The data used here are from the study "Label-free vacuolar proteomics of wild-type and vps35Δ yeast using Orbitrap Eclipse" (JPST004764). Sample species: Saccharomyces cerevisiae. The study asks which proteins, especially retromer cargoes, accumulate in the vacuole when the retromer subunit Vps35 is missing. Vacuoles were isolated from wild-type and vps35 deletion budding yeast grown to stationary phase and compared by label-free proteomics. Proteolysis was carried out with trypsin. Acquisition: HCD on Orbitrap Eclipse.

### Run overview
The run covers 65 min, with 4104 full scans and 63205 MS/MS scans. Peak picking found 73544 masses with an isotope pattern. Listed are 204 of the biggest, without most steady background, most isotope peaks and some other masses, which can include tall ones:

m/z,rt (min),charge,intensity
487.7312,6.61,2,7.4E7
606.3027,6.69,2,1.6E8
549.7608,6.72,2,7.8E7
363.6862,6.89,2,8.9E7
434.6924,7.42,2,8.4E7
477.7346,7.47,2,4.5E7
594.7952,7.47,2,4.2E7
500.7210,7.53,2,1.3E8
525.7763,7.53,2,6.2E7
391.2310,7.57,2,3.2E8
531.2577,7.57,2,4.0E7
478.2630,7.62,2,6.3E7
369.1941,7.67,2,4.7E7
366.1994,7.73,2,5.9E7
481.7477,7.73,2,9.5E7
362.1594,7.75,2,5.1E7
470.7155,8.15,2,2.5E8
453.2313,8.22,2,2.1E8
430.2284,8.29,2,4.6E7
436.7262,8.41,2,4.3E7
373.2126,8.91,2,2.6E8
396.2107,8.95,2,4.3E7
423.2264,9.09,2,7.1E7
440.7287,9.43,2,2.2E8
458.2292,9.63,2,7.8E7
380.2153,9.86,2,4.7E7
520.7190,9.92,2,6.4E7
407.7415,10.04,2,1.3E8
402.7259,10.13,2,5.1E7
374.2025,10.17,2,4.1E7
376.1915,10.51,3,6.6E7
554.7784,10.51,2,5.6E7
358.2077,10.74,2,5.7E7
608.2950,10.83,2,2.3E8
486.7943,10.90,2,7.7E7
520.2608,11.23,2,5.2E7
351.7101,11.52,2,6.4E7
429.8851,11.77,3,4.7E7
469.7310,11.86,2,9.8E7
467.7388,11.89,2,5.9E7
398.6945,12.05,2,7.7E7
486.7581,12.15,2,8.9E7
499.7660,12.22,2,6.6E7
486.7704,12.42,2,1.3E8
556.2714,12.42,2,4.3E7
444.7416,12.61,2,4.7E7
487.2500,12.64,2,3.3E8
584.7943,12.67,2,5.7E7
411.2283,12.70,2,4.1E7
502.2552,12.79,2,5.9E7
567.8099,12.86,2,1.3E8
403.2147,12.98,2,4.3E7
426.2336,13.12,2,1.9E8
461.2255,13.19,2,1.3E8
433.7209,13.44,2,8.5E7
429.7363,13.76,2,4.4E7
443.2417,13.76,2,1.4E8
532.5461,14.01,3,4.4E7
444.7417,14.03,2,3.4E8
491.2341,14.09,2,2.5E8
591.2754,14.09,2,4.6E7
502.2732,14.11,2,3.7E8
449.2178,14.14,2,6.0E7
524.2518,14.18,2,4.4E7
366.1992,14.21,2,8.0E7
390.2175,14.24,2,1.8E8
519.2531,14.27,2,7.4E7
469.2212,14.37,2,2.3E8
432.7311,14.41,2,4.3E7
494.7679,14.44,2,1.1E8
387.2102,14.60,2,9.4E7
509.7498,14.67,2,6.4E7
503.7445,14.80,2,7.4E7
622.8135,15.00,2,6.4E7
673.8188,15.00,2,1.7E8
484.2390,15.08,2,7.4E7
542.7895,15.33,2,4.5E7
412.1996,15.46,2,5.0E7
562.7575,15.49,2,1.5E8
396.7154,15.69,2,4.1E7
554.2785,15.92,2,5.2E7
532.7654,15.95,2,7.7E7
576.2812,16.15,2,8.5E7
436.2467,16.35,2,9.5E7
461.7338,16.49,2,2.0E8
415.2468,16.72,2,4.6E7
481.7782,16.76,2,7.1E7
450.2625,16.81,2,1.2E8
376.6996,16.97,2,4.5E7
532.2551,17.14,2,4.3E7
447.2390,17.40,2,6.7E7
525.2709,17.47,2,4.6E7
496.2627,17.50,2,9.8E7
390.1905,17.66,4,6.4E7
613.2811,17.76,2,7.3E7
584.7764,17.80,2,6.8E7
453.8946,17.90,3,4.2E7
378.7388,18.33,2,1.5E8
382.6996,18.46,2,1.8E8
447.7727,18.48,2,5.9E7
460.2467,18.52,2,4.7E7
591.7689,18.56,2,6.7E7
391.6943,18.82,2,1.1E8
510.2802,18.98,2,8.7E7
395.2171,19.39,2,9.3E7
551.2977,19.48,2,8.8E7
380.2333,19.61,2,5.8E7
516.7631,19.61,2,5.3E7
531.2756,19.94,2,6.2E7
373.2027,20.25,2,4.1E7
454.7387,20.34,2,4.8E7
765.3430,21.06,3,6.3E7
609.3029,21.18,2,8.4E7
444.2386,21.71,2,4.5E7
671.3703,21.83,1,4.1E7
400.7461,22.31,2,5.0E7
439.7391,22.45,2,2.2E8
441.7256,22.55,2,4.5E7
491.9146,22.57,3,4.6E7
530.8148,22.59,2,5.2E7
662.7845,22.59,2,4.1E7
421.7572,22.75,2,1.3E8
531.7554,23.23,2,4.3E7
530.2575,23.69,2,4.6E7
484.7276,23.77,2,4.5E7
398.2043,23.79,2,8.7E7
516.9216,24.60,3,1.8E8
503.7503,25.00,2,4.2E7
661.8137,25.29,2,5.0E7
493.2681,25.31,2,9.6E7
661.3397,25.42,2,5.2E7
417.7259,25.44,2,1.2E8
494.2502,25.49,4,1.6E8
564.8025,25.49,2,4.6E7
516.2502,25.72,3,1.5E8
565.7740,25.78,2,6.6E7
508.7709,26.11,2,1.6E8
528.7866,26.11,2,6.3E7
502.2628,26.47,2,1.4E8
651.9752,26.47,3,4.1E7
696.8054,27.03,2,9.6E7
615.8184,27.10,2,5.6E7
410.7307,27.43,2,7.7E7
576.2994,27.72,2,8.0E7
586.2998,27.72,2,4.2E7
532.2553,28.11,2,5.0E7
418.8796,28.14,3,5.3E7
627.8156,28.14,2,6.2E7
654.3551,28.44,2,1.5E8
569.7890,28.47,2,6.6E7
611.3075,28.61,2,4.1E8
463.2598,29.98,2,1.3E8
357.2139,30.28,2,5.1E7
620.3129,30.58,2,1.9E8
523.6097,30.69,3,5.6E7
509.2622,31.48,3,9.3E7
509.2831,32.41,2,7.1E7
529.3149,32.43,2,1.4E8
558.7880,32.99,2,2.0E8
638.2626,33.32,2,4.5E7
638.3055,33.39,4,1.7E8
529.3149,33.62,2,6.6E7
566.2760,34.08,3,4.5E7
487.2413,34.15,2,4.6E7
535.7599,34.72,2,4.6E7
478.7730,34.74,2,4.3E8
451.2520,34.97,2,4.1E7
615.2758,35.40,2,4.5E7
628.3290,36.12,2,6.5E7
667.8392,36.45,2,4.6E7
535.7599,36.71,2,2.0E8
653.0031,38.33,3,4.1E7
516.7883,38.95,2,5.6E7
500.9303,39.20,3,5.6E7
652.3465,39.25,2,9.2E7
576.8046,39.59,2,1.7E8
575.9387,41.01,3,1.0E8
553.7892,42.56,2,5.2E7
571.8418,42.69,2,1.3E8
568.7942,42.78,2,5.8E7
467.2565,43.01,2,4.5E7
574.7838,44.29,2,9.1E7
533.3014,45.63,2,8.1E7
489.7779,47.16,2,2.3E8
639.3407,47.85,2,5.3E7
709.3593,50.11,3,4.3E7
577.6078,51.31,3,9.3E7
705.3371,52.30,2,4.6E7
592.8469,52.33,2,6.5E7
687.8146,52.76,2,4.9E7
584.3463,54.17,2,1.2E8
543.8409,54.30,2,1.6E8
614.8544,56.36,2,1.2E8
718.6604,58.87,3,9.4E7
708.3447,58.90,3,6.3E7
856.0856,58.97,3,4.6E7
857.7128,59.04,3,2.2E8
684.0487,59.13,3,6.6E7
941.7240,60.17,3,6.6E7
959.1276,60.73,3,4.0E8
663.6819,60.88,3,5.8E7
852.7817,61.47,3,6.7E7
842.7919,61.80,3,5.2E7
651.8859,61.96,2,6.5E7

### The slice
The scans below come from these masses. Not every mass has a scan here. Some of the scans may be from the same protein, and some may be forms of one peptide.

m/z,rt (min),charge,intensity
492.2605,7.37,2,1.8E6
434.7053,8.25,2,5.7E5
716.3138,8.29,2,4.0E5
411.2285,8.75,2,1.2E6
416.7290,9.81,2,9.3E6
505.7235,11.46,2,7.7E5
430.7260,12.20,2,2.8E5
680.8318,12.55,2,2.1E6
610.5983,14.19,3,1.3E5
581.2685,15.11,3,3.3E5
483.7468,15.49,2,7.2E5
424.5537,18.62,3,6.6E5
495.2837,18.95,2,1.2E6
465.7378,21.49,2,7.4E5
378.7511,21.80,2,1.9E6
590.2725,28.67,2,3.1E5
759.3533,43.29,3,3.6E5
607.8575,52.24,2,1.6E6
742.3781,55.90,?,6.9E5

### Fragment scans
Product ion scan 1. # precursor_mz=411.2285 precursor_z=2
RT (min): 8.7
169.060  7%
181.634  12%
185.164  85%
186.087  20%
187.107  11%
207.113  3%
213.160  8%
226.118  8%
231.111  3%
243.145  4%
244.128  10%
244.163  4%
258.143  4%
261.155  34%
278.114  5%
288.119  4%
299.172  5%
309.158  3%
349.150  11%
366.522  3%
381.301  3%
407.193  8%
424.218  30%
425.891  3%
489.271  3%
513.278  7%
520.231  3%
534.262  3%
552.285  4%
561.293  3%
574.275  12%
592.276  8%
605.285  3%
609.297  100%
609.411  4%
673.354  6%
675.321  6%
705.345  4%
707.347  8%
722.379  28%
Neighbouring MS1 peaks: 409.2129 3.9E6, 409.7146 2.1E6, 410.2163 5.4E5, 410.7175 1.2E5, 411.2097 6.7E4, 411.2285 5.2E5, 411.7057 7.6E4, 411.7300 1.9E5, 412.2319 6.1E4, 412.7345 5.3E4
Rank 1: VIGQYNK (confidence 99%)
Explained peaks: 185.164 is a2, 186.087 is GQ internal, 213.160 is b2, 243.145 is y2-H2O, 244.128 is y2-NH3, 261.155 is y2, 278.114 is YN internal, 299.172 is IGQ internal, 349.150 is GQY internal, 407.193 is y3-NH3, 424.218 is y3, 534.262 is y4-H2O, 561.293 is b5, 592.276 is y5-NH3, 609.297 is y5, 705.345 is y6-NH3, 722.379 is y6

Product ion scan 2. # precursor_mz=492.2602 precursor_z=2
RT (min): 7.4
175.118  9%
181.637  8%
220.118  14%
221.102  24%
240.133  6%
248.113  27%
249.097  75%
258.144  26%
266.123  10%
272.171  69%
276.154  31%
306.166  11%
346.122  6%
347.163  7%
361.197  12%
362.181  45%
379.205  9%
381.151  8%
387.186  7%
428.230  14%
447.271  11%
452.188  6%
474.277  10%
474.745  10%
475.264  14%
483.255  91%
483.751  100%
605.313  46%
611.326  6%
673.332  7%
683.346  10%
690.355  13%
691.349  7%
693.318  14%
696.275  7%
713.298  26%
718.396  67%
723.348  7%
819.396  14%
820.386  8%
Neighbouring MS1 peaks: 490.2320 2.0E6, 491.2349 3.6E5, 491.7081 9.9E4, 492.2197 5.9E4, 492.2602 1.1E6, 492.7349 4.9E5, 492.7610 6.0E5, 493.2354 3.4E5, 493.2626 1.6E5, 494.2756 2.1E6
Rank 1: QHLISEEK (confidence 99%)
Explained peaks: 248.113 is b2-H2O, 249.097 is b2-NH3, 258.144 is y2-H2O, 266.123 is b2, 276.154 is y2, 346.122 is SEE internal, 361.197 is b3-H2O, 362.181 is b3-NH3, 379.205 is b3, 387.186 is y3-H2O, 428.230 is y7^2+, 474.277 is b4-H2O, 475.264 is b4-NH3, 483.255 is precursor-H2O^2+, 483.751 is precursor-NH3^2+, 605.313 is y5, 690.355 is b6-H2O, 718.396 is y6, 819.396 is b7-H2O, 820.386 is b7-NH3

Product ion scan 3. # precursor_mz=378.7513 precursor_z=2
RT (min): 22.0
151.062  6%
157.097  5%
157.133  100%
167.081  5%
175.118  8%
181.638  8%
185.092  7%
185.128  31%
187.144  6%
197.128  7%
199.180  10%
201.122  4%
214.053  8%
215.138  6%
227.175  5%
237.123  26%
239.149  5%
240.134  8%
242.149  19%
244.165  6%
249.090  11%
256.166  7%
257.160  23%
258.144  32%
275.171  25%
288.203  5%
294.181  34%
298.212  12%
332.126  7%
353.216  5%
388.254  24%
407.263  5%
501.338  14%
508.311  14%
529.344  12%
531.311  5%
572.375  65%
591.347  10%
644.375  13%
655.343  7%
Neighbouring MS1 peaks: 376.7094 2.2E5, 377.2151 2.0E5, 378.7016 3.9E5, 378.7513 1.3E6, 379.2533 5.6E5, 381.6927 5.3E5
Rank 1: AIALIQK (confidence 95%)
Explained peaks: 157.133 is a2, 185.128 is b2, 199.180 is LI-CO internal, 227.175 is LI internal, 242.149 is IQ internal, 256.166 is b3, 257.160 is y2-H2O, 258.144 is y2-NH3, 275.171 is y2, 298.212 is IAL internal, 388.254 is y3, 501.338 is y4, 572.375 is y5

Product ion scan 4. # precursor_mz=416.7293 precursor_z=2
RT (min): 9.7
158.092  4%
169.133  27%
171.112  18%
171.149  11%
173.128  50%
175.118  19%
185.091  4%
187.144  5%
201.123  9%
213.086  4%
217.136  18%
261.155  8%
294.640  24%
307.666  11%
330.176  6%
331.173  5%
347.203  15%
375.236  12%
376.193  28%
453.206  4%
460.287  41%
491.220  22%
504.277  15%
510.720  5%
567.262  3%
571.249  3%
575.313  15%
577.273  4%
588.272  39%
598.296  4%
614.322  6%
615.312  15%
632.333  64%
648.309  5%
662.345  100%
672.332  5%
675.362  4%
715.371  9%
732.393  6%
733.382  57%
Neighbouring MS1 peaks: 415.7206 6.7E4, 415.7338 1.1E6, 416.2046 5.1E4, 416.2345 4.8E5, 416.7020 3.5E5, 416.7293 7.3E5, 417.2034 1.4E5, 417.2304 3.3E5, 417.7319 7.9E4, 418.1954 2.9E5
Rank 1: VASDITAR (confidence 99%)
Explained peaks: 158.092 is y1-NH3, 171.112 is b2, 175.118 is y1, 330.176 is y3-NH3, 347.203 is y3, 460.287 is y4, 575.313 is y5, 662.345 is y6, 715.371 is y7-H2O, 733.382 is y7

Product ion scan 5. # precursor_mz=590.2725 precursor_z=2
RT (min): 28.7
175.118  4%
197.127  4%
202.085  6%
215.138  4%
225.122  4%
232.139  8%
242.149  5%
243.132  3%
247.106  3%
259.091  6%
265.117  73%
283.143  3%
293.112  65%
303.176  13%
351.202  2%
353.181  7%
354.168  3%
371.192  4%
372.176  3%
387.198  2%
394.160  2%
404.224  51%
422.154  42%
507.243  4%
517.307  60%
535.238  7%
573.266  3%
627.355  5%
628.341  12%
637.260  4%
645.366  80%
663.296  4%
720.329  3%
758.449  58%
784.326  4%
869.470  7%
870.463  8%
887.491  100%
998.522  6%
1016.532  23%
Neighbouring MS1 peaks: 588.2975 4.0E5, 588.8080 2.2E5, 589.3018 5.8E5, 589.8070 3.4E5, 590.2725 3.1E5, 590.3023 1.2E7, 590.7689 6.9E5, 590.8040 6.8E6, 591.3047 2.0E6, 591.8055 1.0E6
Rank 1: no confident match
Some peaks fit a peptide that may have been co-isolated: YEELQITAGR (2+), giving 175.118 is y1, 232.139 is y2, 293.112 is b2, 303.176 is y3, 404.224 is y4, 422.154 is b3, 517.307 is y5, 535.238 is b4, 645.366 is y6, 663.296 is b5, 758.449 is y7, 887.491 is y8, 1016.532 is y9

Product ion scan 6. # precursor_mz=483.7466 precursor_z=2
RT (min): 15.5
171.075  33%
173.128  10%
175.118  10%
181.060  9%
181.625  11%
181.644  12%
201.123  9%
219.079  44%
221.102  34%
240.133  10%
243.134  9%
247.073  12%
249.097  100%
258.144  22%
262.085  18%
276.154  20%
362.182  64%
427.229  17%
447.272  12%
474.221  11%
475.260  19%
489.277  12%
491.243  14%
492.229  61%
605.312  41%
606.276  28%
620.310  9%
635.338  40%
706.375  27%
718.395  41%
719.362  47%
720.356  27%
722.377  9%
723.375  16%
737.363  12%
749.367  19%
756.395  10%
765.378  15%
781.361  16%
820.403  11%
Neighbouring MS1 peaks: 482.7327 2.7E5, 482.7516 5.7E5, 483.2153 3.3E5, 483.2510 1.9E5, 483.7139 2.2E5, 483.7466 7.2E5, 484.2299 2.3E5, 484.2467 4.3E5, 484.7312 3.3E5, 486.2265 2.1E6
Compared with scan 2, this peptide measures about 17.03 Da lighter. The peaks in common include scan 2's y2, y5 and y6. Moved by the same mass: scan 2's b2 to 249.097, b3 to 362.182.
Rank 1: (pyro)-QHLISEEK (confidence 98%)
Explained peaks: 173.128 is IS-CO internal, 201.123 is IS internal, 221.102 is a2, 249.097 is b2, 258.144 is y2-H2O, 276.154 is y2, 362.182 is b3, 447.272 is a4, 474.221 is y4-H2O, 475.260 is b4, 492.229 is y4, 605.312 is y5, 718.395 is y6

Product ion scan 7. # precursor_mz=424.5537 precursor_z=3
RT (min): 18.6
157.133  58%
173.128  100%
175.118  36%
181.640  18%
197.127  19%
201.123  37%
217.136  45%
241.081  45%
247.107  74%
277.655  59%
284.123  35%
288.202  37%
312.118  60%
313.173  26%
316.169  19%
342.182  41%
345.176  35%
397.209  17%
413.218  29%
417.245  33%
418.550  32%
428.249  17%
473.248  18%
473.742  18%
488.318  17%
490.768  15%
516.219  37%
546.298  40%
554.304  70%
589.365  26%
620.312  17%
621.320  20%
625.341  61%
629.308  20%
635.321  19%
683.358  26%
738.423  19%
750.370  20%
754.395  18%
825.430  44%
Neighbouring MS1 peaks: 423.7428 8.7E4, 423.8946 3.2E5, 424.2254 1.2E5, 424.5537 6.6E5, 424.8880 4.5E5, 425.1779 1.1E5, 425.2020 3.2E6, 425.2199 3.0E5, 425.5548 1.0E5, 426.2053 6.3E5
Rank 1: QYNQLAHELR (confidence 99%)
Explained peaks: 175.118 is y1, 277.655 is y4^2+, 288.202 is y2, 313.173 is y5^2+, 417.245 is y3, 418.550 is precursor-H2O^3+, 490.768 is y8^2+, 516.219 is b4-H2O, 554.304 is y4, 625.341 is y5, 629.308 is b5-H2O, 738.423 is y6

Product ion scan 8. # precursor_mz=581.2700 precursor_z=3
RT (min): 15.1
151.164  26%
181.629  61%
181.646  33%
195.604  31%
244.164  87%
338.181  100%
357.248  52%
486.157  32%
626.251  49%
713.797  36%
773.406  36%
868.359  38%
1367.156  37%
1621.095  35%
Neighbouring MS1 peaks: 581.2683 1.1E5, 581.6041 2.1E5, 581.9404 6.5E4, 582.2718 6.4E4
Rank 1: STHNDAAGNTDDSVLPK (confidence 90%)
Explained peaks: 244.164 is y2, 357.248 is y3, 626.251 is b6, 773.406 is y7, 868.359 is b9

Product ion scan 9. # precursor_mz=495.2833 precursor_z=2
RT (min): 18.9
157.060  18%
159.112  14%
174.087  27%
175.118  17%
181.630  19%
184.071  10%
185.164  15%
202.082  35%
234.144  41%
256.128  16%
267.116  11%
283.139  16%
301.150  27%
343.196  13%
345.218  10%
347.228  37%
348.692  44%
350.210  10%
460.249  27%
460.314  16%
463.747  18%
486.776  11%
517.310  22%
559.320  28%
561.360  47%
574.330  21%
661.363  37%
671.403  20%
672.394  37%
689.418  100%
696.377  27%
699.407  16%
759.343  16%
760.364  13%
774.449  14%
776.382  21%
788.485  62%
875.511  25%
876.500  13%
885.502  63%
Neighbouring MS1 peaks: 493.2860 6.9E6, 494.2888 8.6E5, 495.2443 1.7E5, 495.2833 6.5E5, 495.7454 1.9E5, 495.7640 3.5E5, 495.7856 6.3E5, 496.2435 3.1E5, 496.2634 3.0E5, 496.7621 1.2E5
Rank 1: NSVQTIISK (confidence 99%)
Explained peaks: 174.087 is a2, 184.071 is b2-H2O, 202.082 is b2, 234.144 is y2, 283.139 is b3-H2O, 301.150 is b3, 343.196 is QTI internal, 347.228 is y3, 460.314 is y4, 486.776 is precursor-NH3^2+, 561.360 is y5, 671.403 is y6-H2O, 672.394 is y6-NH3, 689.418 is y6, 788.485 is y7, 875.511 is y8

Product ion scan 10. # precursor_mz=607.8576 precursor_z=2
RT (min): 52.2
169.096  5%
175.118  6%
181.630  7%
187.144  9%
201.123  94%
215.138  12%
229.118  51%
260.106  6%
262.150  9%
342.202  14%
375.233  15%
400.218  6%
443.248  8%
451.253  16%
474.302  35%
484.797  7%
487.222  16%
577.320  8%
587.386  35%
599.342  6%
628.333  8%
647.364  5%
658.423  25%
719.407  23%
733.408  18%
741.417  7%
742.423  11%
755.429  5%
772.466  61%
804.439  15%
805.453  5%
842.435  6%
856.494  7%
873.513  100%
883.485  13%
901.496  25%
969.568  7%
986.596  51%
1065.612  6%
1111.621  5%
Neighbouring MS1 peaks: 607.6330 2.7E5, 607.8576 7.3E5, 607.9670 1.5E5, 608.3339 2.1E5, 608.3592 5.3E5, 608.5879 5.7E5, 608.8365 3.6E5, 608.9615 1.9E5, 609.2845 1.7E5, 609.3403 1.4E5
Rank 1: DILTNAIVISR (confidence 99%)
Explained peaks: 175.118 is y1, 187.144 is LT-CO internal, 201.123 is a2, 215.138 is LT internal, 229.118 is b2, 262.150 is y2, 342.202 is b3, 375.233 is y3, 400.218 is LTNA internal, 443.248 is b4, 474.302 is y4, 484.797 is y9-H2O^2+, 587.386 is y5, 599.342 is precursor-NH3^2+, 628.333 is b6, 658.423 is y6, 741.417 is b7, 772.466 is y7, 856.494 is y8-NH3, 873.513 is y8, 969.568 is y9-NH3, 986.596 is y9

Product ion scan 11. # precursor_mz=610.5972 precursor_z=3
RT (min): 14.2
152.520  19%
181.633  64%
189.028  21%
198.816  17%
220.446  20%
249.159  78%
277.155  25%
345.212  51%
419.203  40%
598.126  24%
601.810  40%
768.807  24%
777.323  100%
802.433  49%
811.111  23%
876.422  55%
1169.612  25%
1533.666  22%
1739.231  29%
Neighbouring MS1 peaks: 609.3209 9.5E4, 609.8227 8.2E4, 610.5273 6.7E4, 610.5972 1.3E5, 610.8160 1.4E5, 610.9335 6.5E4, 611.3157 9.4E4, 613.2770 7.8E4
Rank 1: no reliable match

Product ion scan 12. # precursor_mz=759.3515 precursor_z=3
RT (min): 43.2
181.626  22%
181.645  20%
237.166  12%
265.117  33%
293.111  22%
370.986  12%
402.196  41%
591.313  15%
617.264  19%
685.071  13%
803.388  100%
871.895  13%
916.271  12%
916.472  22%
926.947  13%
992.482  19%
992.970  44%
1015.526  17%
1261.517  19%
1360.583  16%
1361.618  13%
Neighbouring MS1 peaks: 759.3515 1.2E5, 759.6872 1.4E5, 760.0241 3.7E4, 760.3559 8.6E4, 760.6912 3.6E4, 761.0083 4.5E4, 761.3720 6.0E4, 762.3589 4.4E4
Rank 1: YELEC(cam)SNHDIVLPDSESLR (confidence 90%)
Explained peaks: 265.117 is a2, 293.111 is b2, 402.196 is y7^2+, 591.313 is y5, 803.388 is y7, 916.472 is y8, 992.482 is y17^2+, 1015.526 is y9, 1261.517 is b10, 1360.583 is b11

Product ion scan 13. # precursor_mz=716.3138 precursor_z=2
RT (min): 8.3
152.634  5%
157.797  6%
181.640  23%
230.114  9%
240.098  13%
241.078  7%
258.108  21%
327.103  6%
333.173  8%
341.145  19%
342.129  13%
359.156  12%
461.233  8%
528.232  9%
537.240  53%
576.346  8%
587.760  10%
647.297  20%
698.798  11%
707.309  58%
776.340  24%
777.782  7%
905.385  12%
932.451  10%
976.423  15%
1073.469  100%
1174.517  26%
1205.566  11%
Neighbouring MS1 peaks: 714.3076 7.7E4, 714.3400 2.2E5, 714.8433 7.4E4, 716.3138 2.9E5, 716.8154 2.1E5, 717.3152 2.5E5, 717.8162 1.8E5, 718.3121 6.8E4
Rank 1: QETPAEEGEQGEK (confidence 99%)
Explained peaks: 230.114 is a2, 240.098 is b2-H2O, 241.078 is b2-NH3, 258.108 is b2, 333.173 is y3, 341.145 is b3-H2O, 342.129 is b3-NH3, 359.156 is b3, 461.233 is y4, 528.232 is y10-H2O^2+, 537.240 is y10^2+, 587.760 is y11^2+, 647.297 is y6, 707.309 is precursor-H2O^2+, 776.340 is y7, 905.385 is y8, 976.423 is y9, 1073.469 is y10, 1174.517 is y11

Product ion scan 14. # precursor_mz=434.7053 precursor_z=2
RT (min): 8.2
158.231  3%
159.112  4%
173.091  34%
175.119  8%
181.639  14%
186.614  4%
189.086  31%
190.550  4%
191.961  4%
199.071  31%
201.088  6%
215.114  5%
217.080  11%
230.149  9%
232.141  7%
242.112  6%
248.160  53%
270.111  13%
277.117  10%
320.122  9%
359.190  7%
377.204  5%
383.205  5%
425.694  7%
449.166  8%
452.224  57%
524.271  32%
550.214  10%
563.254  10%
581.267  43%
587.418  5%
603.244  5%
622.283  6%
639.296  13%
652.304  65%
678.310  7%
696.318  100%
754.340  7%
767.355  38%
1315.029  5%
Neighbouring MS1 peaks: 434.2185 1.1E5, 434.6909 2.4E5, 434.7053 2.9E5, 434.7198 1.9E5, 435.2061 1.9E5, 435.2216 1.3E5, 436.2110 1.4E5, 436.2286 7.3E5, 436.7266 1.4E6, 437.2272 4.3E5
Rank 1: TAGDFETK (confidence 99%)
Explained peaks: 173.091 is b2, 230.149 is y2-H2O, 248.160 is y2, 277.117 is FE internal, 320.122 is GDF internal, 359.190 is y3-H2O, 377.204 is y3, 449.166 is GDFE internal, 524.271 is y4, 603.244 is b6-H2O, 639.296 is y5, 678.310 is y6-H2O, 696.318 is y6, 767.355 is y7

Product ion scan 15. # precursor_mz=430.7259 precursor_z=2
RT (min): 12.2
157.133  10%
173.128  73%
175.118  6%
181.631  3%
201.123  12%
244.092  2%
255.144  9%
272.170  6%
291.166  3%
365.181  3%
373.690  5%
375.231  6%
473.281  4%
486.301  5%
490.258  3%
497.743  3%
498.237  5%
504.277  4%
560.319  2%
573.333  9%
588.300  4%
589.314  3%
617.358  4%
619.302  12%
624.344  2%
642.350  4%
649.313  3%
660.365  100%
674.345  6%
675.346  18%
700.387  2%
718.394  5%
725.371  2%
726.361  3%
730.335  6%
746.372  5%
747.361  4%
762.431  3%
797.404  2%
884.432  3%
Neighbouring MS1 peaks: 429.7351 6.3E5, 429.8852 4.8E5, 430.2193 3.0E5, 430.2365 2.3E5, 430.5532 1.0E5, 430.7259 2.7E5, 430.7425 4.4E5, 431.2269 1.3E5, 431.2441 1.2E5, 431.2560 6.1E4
Rank 1: LQEDLSR (confidence 90%)
Explained peaks: 175.118 is y1, 365.181 is y6-H2O^2+, 375.231 is y3, 490.258 is y4, 619.302 is y5, 730.335 is y6-NH3, 747.361 is y6
Another precursor seems to contribute: TVSSTIPR (2+), giving 201.123 is b2, 272.170 is y2, 486.301 is y4, 573.333 is y5, 589.314 is b6, 660.365 is y6

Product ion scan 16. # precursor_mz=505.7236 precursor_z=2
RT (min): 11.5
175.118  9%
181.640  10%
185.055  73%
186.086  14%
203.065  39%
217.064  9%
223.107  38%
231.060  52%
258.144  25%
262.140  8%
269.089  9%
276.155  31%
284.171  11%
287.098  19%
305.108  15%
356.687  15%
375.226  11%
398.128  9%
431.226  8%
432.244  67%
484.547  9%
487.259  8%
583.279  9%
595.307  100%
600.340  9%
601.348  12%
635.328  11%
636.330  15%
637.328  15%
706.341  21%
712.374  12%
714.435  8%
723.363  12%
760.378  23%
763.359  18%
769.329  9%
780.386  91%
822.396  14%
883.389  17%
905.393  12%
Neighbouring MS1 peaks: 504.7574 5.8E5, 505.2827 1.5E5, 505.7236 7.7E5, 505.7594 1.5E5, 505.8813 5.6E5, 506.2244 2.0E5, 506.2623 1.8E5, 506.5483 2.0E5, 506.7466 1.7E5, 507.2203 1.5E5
Rank 1: DDGQYGVEK (confidence 99%)
Explained peaks: 186.086 is GQ internal, 203.065 is a2, 231.060 is b2, 258.144 is y2-H2O, 276.155 is y2, 375.226 is y3, 398.128 is b4-H2O, 432.244 is y4, 595.307 is y5, 706.341 is y6-NH3, 723.363 is y6, 763.359 is y7-NH3, 780.386 is y7

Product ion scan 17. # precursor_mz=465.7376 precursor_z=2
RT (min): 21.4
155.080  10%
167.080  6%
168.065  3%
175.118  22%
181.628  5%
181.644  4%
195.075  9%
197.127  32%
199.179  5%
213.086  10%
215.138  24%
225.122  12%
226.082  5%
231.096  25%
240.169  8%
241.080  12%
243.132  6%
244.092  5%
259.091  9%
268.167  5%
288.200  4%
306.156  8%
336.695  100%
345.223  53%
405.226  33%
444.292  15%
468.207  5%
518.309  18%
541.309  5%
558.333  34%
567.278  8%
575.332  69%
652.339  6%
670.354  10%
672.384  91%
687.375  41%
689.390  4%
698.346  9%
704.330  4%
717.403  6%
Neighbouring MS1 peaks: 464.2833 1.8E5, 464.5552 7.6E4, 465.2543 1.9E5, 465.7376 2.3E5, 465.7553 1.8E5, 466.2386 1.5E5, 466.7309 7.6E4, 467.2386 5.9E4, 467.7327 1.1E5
Rank 1: EEPGIVMR (confidence 99%)
Explained peaks: 155.080 is PG internal, 175.118 is y1, 231.096 is a2, 241.080 is b2-H2O, 259.091 is b2, 306.156 is y2, 336.695 is y6^2+, 405.226 is y3, 518.309 is y4, 575.332 is y5, 672.384 is y6
Another precursor seems to contribute: ELENVGIR (2+), giving 243.132 is b2, 288.200 is y2, 345.223 is y3, 444.292 is y4, 558.333 is y5, 687.375 is y6

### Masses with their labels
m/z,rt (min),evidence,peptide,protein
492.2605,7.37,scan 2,QHLISEEK,MDY2
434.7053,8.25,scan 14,TAGDFETK,TRS31
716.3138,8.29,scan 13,QETPAEEGEQGEK,TIF4631
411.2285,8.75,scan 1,VIGQYNK,EXP1
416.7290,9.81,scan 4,VASDITAR,TAF4
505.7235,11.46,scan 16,DDGQYGVEK,SCW10
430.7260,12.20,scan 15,LQEDLSR,MCM4
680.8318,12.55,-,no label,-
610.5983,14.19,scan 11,no label,-
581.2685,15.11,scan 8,STHNDAAGNTDDSVLPK,TAF4
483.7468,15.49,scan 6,(pyro)-QHLISEEK,MDY2
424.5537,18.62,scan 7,QYNQLAHELR,HSK3
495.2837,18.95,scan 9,NSVQTIISK,TAF4
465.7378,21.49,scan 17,EEPGIVMR,TAF4
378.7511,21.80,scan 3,AIALIQK,TAF4
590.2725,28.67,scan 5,no label,-
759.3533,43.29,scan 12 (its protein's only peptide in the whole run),YELEC(cam)SNHDIVLPDSESLR,GPM2 (rests on one peptide)
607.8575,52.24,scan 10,DILTNAIVISR,TAF4
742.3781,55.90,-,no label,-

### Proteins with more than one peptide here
- Scans 3, 4, 8, 9, 10 and 17: 6 peptides of Transcription initiation factor TFIID subunit 4 (TAF4, P50105). These scans cover residues 61-77, 229-239, 261-267, 336-343, 355-362 and 373-381 of its 388 residues.